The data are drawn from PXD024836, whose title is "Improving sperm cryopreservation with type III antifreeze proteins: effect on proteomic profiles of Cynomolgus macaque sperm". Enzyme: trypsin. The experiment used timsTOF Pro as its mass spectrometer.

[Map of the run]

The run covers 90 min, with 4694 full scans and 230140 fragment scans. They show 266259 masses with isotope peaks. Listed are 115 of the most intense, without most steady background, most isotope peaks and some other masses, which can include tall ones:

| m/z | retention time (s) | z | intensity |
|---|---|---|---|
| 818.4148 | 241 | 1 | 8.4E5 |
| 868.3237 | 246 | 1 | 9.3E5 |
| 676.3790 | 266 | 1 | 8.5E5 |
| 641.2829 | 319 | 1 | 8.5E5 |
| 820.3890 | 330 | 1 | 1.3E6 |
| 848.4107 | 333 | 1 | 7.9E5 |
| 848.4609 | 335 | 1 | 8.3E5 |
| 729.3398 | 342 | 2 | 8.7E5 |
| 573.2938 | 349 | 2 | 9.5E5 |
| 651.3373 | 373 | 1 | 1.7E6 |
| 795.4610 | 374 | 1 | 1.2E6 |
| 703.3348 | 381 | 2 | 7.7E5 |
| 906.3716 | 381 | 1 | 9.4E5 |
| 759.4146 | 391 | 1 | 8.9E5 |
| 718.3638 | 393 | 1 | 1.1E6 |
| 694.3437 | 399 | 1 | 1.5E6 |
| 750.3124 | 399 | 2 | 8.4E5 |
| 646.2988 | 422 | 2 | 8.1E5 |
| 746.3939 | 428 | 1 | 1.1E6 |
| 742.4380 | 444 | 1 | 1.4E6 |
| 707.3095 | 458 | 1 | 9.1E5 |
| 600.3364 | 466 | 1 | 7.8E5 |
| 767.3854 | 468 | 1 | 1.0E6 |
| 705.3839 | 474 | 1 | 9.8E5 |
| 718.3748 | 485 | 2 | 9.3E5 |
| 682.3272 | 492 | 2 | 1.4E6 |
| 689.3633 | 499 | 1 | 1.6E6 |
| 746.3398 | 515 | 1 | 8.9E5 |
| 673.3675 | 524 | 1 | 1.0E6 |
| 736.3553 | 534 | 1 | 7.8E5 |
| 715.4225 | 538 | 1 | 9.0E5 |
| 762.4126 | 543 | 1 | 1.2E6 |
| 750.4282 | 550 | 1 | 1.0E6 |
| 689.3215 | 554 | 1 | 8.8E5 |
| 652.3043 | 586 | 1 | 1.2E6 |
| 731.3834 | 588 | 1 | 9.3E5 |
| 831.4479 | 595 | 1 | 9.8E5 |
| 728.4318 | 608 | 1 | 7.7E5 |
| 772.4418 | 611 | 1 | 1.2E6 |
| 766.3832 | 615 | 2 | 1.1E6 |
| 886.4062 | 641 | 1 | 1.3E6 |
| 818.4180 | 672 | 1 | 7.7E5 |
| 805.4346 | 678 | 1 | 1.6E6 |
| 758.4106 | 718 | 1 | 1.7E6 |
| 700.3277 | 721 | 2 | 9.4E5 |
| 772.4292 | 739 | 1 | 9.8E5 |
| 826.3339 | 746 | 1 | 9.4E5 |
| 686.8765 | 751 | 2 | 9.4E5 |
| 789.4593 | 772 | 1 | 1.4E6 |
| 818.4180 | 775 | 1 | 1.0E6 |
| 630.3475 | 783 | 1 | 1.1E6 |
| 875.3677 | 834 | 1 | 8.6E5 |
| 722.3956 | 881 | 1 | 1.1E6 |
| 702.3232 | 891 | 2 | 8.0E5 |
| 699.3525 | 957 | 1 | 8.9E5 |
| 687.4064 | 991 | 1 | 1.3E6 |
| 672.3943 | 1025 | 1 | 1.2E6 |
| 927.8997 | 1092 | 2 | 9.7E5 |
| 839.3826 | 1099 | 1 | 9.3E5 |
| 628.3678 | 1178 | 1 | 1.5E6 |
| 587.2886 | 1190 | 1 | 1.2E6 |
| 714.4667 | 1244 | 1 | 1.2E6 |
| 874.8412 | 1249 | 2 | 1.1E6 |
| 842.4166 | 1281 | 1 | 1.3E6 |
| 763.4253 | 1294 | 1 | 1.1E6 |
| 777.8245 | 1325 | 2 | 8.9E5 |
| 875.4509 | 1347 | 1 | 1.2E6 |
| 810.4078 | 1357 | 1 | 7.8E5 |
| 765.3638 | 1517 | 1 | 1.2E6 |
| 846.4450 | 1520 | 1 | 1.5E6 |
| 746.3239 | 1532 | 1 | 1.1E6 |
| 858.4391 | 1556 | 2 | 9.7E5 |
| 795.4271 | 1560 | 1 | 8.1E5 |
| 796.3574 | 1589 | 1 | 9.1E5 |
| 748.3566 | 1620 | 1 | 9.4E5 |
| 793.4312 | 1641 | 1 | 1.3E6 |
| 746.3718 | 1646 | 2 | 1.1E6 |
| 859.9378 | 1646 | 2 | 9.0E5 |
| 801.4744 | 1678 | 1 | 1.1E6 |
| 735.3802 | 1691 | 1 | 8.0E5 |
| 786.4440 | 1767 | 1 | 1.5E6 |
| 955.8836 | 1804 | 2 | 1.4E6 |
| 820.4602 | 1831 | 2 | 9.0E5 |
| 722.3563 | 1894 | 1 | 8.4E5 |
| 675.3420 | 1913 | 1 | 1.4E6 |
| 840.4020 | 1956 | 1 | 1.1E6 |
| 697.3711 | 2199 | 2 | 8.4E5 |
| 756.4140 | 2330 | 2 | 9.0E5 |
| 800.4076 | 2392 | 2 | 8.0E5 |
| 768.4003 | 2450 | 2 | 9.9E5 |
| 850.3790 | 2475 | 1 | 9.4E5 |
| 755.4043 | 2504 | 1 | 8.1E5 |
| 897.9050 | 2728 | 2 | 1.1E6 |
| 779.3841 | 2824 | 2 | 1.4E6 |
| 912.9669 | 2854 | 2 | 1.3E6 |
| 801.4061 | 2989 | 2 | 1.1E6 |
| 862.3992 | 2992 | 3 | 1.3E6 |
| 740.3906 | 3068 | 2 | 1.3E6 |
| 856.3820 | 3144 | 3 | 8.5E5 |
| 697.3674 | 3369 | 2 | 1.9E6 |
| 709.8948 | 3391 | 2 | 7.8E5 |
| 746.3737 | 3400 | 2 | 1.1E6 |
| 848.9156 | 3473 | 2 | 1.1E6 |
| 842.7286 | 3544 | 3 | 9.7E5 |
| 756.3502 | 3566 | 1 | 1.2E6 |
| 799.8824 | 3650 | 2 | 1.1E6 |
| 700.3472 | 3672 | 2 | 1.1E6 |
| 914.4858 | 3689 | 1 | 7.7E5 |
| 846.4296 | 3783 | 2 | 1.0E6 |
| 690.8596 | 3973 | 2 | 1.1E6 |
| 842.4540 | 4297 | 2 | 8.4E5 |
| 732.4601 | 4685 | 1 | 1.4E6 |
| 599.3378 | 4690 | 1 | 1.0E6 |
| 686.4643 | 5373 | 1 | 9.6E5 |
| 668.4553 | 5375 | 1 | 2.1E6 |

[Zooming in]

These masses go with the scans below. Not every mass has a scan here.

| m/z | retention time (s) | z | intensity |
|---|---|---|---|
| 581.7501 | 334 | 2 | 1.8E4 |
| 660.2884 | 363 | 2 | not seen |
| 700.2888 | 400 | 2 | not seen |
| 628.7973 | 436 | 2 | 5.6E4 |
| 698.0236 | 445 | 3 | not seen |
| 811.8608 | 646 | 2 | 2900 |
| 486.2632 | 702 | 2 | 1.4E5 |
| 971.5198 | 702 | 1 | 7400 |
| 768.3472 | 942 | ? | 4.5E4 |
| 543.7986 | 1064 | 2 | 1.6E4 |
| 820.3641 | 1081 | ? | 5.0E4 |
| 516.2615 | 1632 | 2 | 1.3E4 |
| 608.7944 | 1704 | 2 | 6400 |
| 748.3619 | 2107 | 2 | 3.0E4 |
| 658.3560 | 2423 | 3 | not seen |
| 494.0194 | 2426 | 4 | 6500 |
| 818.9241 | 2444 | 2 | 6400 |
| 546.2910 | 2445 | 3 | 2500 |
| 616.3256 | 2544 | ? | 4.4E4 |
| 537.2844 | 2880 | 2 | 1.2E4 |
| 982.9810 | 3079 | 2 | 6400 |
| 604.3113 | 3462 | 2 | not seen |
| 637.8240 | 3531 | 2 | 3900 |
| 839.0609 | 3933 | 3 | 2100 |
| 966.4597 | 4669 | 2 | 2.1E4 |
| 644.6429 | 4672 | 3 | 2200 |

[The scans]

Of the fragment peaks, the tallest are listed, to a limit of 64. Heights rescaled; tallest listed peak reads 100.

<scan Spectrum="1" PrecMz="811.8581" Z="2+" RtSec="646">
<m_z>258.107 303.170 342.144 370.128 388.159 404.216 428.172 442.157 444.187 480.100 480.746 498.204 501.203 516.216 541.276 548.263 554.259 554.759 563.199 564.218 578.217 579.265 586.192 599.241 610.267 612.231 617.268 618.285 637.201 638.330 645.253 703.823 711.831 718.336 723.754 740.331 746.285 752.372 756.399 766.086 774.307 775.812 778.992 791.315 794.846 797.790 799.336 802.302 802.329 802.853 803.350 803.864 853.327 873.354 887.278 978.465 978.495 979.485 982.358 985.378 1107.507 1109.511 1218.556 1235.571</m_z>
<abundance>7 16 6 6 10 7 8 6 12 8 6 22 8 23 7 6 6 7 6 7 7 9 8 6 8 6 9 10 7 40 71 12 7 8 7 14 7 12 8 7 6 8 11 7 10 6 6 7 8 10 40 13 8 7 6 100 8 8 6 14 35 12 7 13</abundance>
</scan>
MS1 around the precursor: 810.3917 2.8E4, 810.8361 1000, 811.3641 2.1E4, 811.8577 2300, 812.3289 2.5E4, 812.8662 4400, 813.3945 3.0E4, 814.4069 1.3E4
Top hit: SGGWQEPENPHTQR (high, 99%)
Ions assigned: 258.107 = internal-QE, 303.170 = y2, 388.159 = b4, 404.216 = y3, 498.204 = b5-H2O, 501.203 = internal-GWQE, 516.216 = b5, 541.276 = y4, 554.259 = y9^2, 554.759 = y9^2 13C, 618.285 = y10^2, 638.330 = y5, 645.253 = b6, 752.372 = y6, 802.853 = precursor-H2O^2, 803.350 = precursor-NH3^2, 853.327 = b8-H2O, 978.465 = y8, 985.378 = b9, 1107.507 = y9, 1235.571 = y10

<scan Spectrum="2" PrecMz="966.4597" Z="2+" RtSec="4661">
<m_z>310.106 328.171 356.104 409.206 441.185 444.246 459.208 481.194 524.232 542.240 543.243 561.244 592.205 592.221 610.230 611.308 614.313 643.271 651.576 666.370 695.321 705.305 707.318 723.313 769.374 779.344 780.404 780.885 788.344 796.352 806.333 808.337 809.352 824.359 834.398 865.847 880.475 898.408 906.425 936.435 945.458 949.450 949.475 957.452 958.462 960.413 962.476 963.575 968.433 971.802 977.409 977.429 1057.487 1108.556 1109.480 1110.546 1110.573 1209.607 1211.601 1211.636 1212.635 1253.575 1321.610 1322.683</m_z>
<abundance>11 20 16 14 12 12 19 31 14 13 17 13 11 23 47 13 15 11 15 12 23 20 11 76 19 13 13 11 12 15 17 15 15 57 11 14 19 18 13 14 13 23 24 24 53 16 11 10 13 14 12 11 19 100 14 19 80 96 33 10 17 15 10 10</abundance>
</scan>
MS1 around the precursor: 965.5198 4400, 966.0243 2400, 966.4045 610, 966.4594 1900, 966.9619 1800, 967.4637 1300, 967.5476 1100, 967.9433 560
Top hit: TYTDELTPIESAMSVFK (fairly high, 90%)
Ions assigned: 459.208 = internal-TDEL, 481.194 = b4, 592.221 = b5-H2O, 610.230 = b5, 611.308 = y5, 695.321 = a6, 705.305 = b6-H2O, 723.313 = b6, 769.374 = y7, 824.359 = b7, 834.398 = y15^2, 898.408 = y8, 957.452 = precursor-H2O^2, 1108.556 = y10, 1209.607 = y11, 1321.610 = b12, 1322.683 = y12

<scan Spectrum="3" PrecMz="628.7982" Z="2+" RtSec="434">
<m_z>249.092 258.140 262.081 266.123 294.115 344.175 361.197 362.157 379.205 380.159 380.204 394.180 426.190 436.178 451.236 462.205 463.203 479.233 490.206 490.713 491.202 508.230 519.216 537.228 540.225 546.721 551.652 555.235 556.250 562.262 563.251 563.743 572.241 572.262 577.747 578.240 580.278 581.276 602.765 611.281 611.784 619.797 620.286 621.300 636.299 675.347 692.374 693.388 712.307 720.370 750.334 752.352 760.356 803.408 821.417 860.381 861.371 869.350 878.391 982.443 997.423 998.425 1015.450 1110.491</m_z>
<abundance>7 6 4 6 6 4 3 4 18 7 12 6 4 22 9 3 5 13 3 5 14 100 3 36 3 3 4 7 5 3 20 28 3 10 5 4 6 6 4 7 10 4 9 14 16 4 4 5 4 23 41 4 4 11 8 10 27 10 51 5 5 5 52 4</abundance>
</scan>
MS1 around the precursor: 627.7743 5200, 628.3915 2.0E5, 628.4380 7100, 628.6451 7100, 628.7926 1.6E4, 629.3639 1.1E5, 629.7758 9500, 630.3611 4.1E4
Top hit: LQHQNVTC[Carbamidomethyl]EK (high, 99%)
Ions assigned: 258.140 = y2-H2O, 262.081 = internal-TC[Carbamidomethyl], 266.123 = internal-QH, 361.197 = b3-H2O, 379.205 = b3, 394.180 = internal-QHQ, 436.178 = y3, 479.233 = internal-HQNV, 508.230 = y8^2, 519.216 = y4-H2O, 537.228 = y4, 563.251 = y9-H2O^2, 563.743 = y9-NH3^2, 572.262 = y9^2, 619.797 = precursor-H2O^2, 620.286 = precursor-NH3^2, 621.300 = b5, 636.299 = y5, 692.374 = a6, 720.370 = b6, 750.334 = y6, 803.408 = b7-H2O, 821.417 = b7, 860.381 = y7-H2O, 861.371 = y7-NH3, 878.391 = y7, 998.425 = y8-NH3, 1015.450 = y8, 1110.491 = b9

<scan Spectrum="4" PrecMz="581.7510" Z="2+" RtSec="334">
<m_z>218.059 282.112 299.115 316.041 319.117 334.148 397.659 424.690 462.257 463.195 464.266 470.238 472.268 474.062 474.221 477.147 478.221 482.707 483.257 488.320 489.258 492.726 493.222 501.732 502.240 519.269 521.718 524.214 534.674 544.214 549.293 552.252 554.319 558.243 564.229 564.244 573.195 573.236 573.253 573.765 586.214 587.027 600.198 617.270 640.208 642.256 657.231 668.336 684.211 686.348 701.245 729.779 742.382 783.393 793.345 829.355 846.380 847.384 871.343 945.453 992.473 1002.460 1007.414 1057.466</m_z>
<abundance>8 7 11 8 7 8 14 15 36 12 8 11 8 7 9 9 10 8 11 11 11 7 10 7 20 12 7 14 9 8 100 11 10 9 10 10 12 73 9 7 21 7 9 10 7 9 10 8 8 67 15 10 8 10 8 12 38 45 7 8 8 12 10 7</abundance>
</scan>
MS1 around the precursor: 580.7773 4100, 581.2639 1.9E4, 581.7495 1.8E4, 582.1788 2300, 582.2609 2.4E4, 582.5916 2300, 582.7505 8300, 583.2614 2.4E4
Top hit: C[Carbamidomethyl]GVC[Carbamidomethyl]HSLSSR (high, 99%)
Ions assigned: 218.059 = b2, 299.115 = b3-H2O, 462.257 = y4, 477.147 = b4, 492.726 = y9-H2O^2, 493.222 = y9-NH3^2, 501.732 = y9^2, 549.293 = y5, 573.253 = precursor-NH3^2, 668.336 = y6-H2O, 686.348 = y6, 701.245 = b6, 829.355 = y7-NH3, 846.380 = y7, 945.453 = y8, 1002.460 = y9

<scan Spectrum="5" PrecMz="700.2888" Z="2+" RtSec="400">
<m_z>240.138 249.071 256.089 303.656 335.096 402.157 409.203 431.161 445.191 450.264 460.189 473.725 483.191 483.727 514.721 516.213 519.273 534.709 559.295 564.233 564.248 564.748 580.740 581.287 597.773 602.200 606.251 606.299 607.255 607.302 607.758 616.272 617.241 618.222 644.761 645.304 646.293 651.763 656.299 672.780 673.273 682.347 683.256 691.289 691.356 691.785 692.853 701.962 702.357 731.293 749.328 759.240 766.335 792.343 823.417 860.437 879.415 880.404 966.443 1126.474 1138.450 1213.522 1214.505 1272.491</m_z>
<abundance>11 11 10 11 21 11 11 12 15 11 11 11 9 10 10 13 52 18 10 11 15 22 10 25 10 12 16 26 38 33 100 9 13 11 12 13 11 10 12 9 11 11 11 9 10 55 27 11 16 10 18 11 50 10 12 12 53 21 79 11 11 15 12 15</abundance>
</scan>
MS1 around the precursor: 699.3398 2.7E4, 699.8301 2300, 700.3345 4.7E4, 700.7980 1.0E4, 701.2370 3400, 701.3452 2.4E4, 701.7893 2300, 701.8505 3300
Top hit: GESC[Carbamidomethyl]SLC[Carbamidomethyl]SKEDK (high, 99%)
Ions assigned: 256.089 = b3-H2O, 335.096 = internal-SC[Carbamidomethyl]S, 483.727 = y8^2, 519.273 = y4, 606.299 = y5, 607.255 = y10^2, 618.222 = b11-H2O^2, 691.289 = precursor-H2O^2, 691.785 = precursor-NH3^2, 766.335 = y6, 879.415 = y7, 966.443 = y8, 1126.474 = y9, 1138.450 = b10, 1213.522 = y10

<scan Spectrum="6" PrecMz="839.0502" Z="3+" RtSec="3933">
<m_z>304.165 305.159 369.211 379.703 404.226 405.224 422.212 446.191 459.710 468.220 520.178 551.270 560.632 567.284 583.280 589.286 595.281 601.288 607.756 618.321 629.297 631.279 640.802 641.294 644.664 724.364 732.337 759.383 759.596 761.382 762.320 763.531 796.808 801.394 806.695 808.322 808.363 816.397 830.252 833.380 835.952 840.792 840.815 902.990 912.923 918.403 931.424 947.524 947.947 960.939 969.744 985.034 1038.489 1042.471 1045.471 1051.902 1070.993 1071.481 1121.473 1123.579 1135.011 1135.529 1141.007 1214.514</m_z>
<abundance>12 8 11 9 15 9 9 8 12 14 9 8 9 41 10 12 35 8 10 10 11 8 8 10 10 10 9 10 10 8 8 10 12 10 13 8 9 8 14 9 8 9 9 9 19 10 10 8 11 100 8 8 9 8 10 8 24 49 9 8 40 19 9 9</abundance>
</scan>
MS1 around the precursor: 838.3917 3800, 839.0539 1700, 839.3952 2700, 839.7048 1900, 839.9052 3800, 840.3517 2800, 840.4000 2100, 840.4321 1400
Top hit: VFGAGYPSLATMTVSDWYEQHR (fairly high, 90%)
Ions assigned: 304.165 = b3, 369.211 = internal-PSLA, 459.710 = y6^2, 567.284 = a6, 595.281 = b6, 732.337 = y5, 833.380 = precursor-NH3^3, 960.939 = y16^2, 1042.471 = y17^2, 1135.011 = y20^2

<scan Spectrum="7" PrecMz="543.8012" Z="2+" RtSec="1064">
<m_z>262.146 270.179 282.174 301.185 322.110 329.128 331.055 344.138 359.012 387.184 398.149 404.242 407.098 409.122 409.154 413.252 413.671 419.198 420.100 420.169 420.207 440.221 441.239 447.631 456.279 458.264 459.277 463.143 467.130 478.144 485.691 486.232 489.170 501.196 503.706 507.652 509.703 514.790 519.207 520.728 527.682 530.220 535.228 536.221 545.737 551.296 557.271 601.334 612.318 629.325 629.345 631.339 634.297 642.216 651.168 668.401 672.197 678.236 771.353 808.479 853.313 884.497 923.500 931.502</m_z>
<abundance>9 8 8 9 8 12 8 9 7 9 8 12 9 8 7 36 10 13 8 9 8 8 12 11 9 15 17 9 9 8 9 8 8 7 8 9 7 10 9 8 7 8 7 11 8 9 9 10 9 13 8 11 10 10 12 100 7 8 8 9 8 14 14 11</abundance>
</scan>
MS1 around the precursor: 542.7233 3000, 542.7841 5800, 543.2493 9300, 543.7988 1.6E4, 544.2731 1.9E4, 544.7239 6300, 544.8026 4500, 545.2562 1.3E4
Top hit: no peptide assigned

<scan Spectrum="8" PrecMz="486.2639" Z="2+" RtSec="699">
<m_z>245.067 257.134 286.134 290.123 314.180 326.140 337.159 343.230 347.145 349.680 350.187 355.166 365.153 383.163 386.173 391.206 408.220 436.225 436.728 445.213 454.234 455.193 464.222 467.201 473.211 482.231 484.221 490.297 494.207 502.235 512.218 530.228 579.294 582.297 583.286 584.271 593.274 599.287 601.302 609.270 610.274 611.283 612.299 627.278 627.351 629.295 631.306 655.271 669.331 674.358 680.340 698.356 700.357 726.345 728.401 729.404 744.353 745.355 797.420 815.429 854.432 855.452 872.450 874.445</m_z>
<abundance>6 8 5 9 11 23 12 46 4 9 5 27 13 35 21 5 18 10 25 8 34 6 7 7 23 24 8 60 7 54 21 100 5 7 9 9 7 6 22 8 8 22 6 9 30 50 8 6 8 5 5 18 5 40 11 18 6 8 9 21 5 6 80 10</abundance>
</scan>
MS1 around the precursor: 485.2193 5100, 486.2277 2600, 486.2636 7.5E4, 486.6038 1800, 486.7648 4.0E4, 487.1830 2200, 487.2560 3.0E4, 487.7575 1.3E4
Top hit: VGSTHFPVK (high, 99%)
Ions assigned: 314.180 = y5^2, 326.140 = internal-STH, 343.230 = y3, 383.163 = internal-GSTH, 408.220 = y7^2, 436.728 = y8^2, 454.234 = a5, 464.222 = b5-H2O, 473.211 = internal-STHF, 482.231 = b5, 490.297 = y4, 601.302 = a6, 611.283 = b6-H2O, 627.351 = y5, 629.295 = b6, 698.356 = a7, 726.345 = b7, 728.401 = y6, 797.420 = y7-H2O, 815.429 = y7, 854.432 = y8-H2O, 872.450 = y8

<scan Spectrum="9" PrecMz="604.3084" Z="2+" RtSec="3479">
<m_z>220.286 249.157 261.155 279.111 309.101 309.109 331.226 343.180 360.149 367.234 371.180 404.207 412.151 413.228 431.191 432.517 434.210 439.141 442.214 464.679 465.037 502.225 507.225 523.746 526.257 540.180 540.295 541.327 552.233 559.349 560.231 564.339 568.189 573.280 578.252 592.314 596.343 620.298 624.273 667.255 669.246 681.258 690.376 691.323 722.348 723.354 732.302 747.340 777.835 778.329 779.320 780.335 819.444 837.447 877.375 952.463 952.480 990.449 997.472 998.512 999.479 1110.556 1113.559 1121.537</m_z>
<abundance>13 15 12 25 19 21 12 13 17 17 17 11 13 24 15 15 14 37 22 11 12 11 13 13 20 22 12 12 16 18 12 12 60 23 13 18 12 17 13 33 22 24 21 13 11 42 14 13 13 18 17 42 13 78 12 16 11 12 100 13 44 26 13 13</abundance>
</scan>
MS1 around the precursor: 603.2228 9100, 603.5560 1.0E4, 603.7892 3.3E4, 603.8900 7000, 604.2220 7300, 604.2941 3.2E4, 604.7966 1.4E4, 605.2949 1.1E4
Top hit: PLC[Carbamidomethyl]FMEVLAK (high, 99%)
Ions assigned: 331.226 = y3, 343.180 = a3, 371.180 = b3, 439.141 = internal-C[Carbamidomethyl]FM, 507.225 = internal-FMEV, 541.327 = y5-H2O, 559.349 = y5, 568.189 = internal-C[Carbamidomethyl]FME, 690.376 = y6, 778.329 = b6, 819.444 = y7-H2O, 837.447 = y7, 877.375 = b7, 997.472 = y8, 1110.556 = y9

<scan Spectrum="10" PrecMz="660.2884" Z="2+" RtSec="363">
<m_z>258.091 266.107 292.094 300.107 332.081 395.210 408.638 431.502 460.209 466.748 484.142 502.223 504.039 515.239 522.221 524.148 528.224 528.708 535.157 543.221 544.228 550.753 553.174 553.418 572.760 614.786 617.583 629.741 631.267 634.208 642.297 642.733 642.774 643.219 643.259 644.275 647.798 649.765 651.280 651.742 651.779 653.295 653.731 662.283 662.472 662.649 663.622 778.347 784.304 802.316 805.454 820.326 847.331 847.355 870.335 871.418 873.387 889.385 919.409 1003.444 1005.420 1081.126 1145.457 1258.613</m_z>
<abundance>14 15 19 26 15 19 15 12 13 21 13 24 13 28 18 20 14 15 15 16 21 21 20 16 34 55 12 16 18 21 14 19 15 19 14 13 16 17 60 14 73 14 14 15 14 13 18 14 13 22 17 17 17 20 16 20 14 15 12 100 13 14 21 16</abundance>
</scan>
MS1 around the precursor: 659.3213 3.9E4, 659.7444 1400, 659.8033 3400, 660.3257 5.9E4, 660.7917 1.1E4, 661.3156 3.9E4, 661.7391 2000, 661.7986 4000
Top hit: none found

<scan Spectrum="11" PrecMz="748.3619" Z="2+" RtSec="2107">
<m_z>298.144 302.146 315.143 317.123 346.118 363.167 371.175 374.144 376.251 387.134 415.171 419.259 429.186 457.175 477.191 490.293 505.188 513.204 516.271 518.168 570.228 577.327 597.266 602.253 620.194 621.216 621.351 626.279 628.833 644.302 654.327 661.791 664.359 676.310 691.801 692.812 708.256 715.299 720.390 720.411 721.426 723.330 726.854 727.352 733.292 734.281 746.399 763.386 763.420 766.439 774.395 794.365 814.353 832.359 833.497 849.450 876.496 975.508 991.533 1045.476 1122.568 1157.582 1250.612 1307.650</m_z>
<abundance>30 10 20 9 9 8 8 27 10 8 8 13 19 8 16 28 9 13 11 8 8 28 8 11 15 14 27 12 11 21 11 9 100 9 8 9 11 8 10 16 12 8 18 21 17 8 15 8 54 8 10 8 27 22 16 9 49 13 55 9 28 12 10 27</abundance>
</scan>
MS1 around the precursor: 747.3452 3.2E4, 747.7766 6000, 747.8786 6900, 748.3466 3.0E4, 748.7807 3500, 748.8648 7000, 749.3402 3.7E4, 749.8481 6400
Top hit: GMGGAMDLVSSAK[Carbamyl]TK (fairly high, 85%)
Ions assigned: 317.123 = internal-MGGA, 374.144 = b5, 419.259 = y3, 477.191 = a6, 490.293 = y4, 505.188 = b6, 577.327 = y5, 654.327 = y13^2, 664.359 = y6, 733.292 = b8, 746.399 = y7-NH3, 763.420 = y7, 814.353 = b9-H2O, 832.359 = b9, 876.496 = y8, 991.533 = y9, 1122.568 = y10, 1250.612 = y12, 1307.650 = y13

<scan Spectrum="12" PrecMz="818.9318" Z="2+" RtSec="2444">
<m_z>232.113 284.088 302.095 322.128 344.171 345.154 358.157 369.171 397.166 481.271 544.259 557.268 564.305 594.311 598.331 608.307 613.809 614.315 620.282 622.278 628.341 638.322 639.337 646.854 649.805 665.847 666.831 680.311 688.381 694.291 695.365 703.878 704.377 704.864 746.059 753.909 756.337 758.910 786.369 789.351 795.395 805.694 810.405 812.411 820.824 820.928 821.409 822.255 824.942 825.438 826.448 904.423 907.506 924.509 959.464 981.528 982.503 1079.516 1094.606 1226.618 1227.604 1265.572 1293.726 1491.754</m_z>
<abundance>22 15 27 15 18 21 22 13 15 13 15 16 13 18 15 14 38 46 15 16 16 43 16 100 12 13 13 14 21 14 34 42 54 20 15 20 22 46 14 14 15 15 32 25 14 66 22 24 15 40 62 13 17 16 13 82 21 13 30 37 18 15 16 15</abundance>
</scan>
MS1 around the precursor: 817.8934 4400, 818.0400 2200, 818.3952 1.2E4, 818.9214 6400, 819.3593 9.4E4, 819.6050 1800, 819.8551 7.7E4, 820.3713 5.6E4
Top hit: MVNPTLGVHEADLLK (high, 99%)
Ions assigned: 345.154 = b3, 598.331 = y11^2, 638.322 = b6-H2O, 646.854 = y12^2, 688.381 = y6, 695.365 = y13-NH3^2, 703.878 = y13^2, 704.377 = y13^2 13C, 795.395 = b8-NH3, 810.405 = precursor-NH3^2, 825.438 = y7, 924.509 = y8, 981.528 = y9, 1094.606 = y10

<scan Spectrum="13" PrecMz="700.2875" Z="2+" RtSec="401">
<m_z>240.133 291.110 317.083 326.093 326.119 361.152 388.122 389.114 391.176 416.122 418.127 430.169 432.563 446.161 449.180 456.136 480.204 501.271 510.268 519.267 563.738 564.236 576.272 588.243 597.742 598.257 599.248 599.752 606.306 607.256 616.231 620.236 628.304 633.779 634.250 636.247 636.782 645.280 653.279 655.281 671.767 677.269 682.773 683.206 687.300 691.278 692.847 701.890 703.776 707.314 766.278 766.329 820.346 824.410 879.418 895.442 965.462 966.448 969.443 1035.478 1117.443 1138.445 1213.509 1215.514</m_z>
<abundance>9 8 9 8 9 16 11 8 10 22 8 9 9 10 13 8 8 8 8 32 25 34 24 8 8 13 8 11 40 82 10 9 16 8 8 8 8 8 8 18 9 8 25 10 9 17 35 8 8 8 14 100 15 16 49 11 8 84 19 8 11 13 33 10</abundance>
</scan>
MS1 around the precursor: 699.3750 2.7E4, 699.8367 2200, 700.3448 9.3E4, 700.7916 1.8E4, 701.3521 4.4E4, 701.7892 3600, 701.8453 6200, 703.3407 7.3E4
Same precursor as scan 5 and at about the same time. Shared peaks include scan 5's b10, y4, y5, y6, y7, y8, y10 and y10^2.
Top hit: GESC[Carbamidomethyl]SLC[Carbamidomethyl]SKEDK (high, 99%)
Ions assigned: 361.152 = internal-C[Carbamidomethyl]SL, 391.176 = y3, 416.122 = b4-H2O, 501.271 = y4-H2O, 519.267 = y4, 563.738 = y9^2, 564.236 = y9^2 13C, 598.257 = y10-H2O^2, 606.306 = y5, 607.256 = y10^2, 616.231 = b6-H2O, 634.250 = b6, 671.767 = y11^2, 691.278 = precursor-H2O^2, 766.329 = y6, 879.418 = y7, 966.448 = y8, 1138.445 = b10, 1213.509 = y10

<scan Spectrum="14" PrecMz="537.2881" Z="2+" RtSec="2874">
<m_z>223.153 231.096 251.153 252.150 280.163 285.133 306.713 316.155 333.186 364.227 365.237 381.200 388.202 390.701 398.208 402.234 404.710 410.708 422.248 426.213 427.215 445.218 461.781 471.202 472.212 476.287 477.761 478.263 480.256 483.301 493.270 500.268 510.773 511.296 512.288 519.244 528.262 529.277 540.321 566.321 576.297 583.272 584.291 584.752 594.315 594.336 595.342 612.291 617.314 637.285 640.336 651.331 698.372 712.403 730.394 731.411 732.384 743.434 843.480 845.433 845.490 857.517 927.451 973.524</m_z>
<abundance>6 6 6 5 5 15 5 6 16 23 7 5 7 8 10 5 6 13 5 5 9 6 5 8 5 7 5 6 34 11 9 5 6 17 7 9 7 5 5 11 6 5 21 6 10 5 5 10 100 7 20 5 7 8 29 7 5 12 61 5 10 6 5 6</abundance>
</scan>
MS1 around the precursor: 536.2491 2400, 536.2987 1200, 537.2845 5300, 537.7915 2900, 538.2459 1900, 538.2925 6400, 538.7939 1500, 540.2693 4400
Top hit: TEIIHFWK (high, 99%)
Ions assigned: 231.096 = b2, 333.186 = y2, 422.248 = y6^2, 477.761 = y7-H2O^2, 478.263 = y7-H2O^2 13C, 480.256 = y3, 493.270 = internal-EIIH, 511.296 = internal-IIHF, 566.321 = a5, 584.291 = internal-IHFW, 594.315 = b5, 617.314 = y4, 730.394 = y5, 843.480 = y6, 927.451 = b7

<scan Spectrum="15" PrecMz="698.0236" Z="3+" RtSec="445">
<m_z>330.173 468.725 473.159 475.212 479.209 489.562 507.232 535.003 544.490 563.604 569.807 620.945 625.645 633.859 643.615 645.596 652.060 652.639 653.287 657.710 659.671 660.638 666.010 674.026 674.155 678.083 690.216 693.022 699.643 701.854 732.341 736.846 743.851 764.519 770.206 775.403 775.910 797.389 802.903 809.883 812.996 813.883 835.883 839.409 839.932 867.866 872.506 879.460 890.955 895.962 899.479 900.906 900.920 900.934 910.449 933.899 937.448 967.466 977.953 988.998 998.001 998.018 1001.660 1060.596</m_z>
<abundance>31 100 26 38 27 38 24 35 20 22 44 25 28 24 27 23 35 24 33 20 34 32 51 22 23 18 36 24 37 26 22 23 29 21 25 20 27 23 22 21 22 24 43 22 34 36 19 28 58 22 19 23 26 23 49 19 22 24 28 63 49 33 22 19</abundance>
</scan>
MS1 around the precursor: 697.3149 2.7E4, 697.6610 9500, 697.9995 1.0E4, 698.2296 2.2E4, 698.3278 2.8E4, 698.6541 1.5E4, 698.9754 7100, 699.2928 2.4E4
Top hit: PSQTQEHKPSTQNLQLQK (low, 45%)
Ions assigned: 468.725 = b8^2, 569.807 = y10-H2O^2, 633.859 = y11-H2O^2, 653.287 = b6-H2O, 732.341 = b13^2, 775.910 = y13^2, 839.932 = y14^2, 900.934 = b16-NH3^2, 988.998 = y17-H2O^2, 998.018 = y17^2

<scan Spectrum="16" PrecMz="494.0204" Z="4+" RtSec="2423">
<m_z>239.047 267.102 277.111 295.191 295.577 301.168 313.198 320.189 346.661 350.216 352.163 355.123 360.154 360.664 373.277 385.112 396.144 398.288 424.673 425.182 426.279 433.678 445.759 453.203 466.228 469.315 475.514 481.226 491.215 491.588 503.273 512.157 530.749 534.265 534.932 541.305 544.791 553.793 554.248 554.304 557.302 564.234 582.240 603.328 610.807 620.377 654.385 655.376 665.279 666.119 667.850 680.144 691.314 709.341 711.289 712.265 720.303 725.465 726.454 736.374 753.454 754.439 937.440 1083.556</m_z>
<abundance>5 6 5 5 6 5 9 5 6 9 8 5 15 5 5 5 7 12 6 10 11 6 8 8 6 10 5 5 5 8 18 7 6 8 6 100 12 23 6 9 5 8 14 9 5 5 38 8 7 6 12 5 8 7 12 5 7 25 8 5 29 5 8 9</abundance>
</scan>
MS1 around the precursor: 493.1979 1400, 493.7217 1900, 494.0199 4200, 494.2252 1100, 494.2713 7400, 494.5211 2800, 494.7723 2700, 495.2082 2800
Top hit: RVGIDLVHDTVEHELIK (high, 99%)
Ions assigned: 295.191 = b3-H2O, 313.198 = b3, 320.189 = y5^2, 350.216 = internal-LVH, 373.277 = y3, 396.144 = internal-EHE, 426.279 = b4, 445.759 = b8^2, 453.203 = internal-VHDT, 503.273 = b9^2, 534.265 = b14^3, 541.305 = b5, 544.791 = b10-H2O^2, 553.793 = b10^2, 554.304 = y14^3, 603.328 = b11^2, 610.807 = y10^2, 654.385 = b6, 667.850 = b12^2, 736.374 = b13^2, 753.454 = b7, 1083.556 = y9

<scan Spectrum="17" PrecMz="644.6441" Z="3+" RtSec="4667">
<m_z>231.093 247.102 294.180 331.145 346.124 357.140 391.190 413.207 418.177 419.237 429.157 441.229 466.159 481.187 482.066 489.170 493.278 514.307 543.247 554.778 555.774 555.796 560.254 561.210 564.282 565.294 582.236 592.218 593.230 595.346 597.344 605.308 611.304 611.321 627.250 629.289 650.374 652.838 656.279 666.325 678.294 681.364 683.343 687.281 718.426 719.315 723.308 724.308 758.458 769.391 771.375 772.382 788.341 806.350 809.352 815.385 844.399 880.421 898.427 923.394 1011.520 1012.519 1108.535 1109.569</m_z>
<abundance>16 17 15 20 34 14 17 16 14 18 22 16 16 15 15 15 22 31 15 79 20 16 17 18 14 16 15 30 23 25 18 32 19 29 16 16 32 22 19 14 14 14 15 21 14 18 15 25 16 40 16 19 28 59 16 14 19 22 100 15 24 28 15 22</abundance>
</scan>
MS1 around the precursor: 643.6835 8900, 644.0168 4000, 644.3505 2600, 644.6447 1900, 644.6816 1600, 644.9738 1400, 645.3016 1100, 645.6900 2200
Same neutral mass as scan 2, at another charge and at about the same time. Shared peaks include that scan's b4, b6, y5, y7 and y8.
Top hit: TYTDELTPIESAMSVFK (high, 99%)
Ions assigned: 247.102 = b2-H2O, 294.180 = y2, 346.124 = internal-TDE, 441.229 = internal-ELTP, 481.187 = b4, 554.778 = y10^2, 592.218 = b5-H2O, 605.308 = y11^2, 611.321 = y5, 629.289 = internal-PIESAM, 652.838 = y12-H2O^2, 723.308 = b6, 769.391 = y7, 806.350 = b7-H2O, 880.421 = y8-H2O, 898.427 = y8, 1011.520 = y9, 1012.519 = y9 13C

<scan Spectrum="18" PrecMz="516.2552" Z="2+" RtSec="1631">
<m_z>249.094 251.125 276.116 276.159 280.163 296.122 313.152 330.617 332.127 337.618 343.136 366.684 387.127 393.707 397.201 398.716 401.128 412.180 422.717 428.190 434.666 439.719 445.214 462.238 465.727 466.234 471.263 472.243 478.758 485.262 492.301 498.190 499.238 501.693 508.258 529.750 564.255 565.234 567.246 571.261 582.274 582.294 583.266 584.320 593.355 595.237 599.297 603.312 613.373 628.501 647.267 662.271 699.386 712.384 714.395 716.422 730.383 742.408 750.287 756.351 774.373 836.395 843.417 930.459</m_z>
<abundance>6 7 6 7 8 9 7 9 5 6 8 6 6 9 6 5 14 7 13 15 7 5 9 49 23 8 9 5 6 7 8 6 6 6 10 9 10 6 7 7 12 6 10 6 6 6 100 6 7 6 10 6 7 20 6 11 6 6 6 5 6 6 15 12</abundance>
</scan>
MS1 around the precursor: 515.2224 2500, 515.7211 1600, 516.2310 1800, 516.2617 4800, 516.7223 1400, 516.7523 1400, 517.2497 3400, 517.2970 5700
Top hit: TSMIHWTR (high, 99%)
Ions assigned: 276.159 = y2, 445.214 = y3-NH3, 462.238 = y3, 465.727 = y7^2, 582.274 = y4-NH3, 599.297 = y4, 712.384 = y5, 756.351 = b6, 843.417 = y6, 930.459 = y7

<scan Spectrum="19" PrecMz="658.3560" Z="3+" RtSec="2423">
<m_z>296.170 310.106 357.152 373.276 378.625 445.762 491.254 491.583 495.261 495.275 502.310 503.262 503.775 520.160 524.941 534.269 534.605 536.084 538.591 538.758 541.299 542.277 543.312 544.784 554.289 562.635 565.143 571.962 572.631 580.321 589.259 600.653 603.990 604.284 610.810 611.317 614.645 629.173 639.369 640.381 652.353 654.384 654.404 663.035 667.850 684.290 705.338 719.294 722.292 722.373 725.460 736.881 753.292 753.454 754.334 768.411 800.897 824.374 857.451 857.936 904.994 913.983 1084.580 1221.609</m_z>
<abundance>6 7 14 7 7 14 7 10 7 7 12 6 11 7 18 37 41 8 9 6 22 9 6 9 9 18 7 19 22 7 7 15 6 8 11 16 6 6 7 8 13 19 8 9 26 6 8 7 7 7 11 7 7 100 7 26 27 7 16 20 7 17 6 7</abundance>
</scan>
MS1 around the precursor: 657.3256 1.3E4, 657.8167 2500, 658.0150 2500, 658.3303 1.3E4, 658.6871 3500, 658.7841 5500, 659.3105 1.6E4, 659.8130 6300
Same neutral mass as scan 16, in a different charge state and at about the same time. Recurring here: scan 16's b5, b6, b7, b8^2, b12^2, y3 and y10^2.
Top hit: RVGIDLVHDTVEHELIK (high, 99%)
Ions assigned: 296.170 = b3-NH3, 373.276 = y3, 445.762 = b8^2, 502.310 = y4, 541.299 = b5, 542.277 = y9^2, 544.784 = b10-H2O^2, 610.810 = y10^2, 611.317 = y10^2 13C, 639.369 = y5, 652.353 = precursor-H2O^3, 654.384 = b6, 667.850 = b12^2, 725.460 = a7, 753.454 = b7, 768.411 = y6, 800.897 = b14^2, 857.451 = b15^2, 913.983 = b16^2

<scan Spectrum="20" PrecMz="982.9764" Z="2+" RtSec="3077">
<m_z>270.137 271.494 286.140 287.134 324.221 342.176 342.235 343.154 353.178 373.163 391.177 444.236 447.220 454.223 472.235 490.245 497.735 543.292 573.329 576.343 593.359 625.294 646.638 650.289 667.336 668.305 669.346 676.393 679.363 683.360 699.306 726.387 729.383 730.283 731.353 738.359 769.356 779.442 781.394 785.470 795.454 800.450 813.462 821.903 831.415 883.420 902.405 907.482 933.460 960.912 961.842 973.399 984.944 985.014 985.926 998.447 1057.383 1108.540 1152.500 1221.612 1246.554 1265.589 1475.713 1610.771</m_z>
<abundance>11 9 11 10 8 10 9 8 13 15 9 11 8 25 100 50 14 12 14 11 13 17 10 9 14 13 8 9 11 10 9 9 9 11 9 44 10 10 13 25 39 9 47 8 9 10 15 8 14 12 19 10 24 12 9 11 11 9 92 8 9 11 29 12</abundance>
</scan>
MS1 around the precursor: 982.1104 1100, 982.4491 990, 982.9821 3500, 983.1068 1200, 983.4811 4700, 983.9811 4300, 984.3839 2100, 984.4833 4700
Top hit: TTTSVPLLPNNC[Carbamidomethyl]PLDVSH (fairly high, 90%)
Ions assigned: 286.140 = b3-H2O, 342.176 = y3, 373.163 = b4-H2O, 391.177 = b4, 472.235 = b5-H2O, 490.245 = b5, 667.336 = y6, 738.359 = y13^2, 785.470 = a8, 795.454 = b8-H2O, 813.462 = b8, 831.415 = y15^2, 1152.500 = y10, 1265.589 = y11, 1475.713 = y13

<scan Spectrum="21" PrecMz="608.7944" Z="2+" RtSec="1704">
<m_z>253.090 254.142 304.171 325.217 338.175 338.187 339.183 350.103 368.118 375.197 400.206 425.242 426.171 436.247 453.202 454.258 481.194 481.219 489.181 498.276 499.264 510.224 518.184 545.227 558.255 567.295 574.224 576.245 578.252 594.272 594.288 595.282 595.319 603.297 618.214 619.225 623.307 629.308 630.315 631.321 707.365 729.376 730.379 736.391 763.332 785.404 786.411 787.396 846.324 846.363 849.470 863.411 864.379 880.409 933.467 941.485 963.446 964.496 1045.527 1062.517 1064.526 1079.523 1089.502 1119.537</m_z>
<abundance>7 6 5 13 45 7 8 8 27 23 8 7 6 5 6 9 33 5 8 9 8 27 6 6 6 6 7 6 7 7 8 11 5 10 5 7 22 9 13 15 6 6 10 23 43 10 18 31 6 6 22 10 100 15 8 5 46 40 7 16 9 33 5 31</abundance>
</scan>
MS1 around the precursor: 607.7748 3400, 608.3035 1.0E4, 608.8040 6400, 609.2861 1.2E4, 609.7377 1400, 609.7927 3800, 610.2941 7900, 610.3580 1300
Top hit: HDDLLLGDYR (high, 99%)
Ions assigned: 253.090 = b2, 338.175 = y2, 350.103 = b3-H2O, 368.118 = b3, 425.242 = y7^2, 453.202 = y3, 481.194 = b4, 510.224 = y4, 594.288 = b5, 623.307 = y5, 707.365 = b6, 736.391 = y6, 849.470 = y7, 964.496 = y8, 1079.523 = y9

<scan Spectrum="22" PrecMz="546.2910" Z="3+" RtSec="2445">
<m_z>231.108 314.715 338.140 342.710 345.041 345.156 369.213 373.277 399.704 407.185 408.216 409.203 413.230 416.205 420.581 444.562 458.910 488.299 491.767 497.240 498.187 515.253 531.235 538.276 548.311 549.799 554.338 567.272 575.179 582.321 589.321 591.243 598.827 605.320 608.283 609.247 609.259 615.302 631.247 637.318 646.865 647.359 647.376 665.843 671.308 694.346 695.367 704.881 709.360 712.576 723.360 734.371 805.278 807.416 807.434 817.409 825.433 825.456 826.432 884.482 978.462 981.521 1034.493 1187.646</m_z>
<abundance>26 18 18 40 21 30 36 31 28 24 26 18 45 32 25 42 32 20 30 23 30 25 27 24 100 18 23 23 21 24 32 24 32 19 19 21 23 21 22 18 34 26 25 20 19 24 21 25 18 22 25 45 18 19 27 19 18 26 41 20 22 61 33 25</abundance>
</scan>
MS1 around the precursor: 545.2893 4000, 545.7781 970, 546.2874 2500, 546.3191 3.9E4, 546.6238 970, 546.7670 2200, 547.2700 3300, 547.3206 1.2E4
The same neutral mass as scan 12, at another charge and at about the same time. Shared peaks include scan 12's b3, y7, y9 and y12^2.
Top hit: MVNPTLGVHEADLLK (fairly high, 90%)
Ions assigned: 345.156 = b3, 373.277 = y3, 413.230 = y7^2, 488.299 = y4, 589.321 = y11-H2O^2, 646.865 = y12^2, 695.367 = b7-H2O, 807.434 = y7-H2O, 825.456 = y7, 981.521 = y9

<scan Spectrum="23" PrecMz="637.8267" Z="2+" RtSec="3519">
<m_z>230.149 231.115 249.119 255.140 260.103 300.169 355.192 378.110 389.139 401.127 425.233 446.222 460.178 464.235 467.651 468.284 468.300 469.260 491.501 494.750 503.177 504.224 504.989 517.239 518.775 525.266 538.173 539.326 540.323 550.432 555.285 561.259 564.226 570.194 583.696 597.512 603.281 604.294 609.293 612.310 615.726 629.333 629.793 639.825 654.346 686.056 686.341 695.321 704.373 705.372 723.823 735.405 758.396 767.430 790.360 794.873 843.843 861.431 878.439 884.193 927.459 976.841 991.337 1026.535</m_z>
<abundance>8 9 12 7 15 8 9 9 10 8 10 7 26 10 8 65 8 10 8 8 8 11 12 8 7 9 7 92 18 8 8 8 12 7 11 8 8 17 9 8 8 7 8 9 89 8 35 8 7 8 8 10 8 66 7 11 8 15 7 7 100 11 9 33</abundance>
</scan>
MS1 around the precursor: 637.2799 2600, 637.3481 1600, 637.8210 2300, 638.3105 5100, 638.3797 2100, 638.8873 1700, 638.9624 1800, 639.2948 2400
Top hit: FTVC[Carbamidomethyl]LDAPVPR (high, 99%)
Ions assigned: 231.115 = b2-H2O, 249.119 = b2, 255.140 = y2-NH3, 260.103 = internal-VC[Carbamidomethyl], 460.178 = internal-C[Carbamidomethyl]LDA, 464.235 = y8^2, 468.300 = y4, 539.326 = y5, 555.285 = y10-H2O^2, 603.281 = b5-H2O, 654.346 = y6, 767.430 = y7, 927.459 = y8, 1026.535 = y9

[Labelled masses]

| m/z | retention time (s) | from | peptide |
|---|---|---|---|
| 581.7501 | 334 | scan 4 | C[Carbamidomethyl]GVC[Carbamidomethyl]HSLSSR |
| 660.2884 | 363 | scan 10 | unknown |
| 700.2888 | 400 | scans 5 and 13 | GESC[Carbamidomethyl]SLC[Carbamidomethyl]SKEDK |
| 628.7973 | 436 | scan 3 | LQHQNVTC[Carbamidomethyl]EK |
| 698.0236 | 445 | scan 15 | PSQTQEHKPSTQNLQLQK (only a guess) |
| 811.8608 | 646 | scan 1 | SGGWQEPENPHTQR |
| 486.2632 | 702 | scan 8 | VGSTHFPVK |
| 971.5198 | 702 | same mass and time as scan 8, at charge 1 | VGSTHFPVK |
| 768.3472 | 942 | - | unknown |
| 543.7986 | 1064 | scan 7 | unknown |
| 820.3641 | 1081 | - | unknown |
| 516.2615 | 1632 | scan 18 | TSMIHWTR |
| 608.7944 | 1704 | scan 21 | HDDLLLGDYR |
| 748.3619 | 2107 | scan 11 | GMGGAMDLVSSAK[Carbamyl]TK |
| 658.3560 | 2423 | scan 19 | RVGIDLVHDTVEHELIK |
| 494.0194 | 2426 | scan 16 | RVGIDLVHDTVEHELIK |
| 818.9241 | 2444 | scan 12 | MVNPTLGVHEADLLK |
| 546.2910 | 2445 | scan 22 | MVNPTLGVHEADLLK |
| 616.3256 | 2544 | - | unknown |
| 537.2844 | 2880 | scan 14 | TEIIHFWK |
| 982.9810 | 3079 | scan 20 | TTTSVPLLPNNC[Carbamidomethyl]PLDVSH |
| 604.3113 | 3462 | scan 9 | PLC[Carbamidomethyl]FMEVLAK |
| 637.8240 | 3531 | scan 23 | FTVC[Carbamidomethyl]LDAPVPR |
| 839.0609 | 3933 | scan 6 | VFGAGYPSLATMTVSDWYEQHR |
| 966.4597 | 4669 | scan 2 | TYTDELTPIESAMSVFK |
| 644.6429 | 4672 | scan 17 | TYTDELTPIESAMSVFK |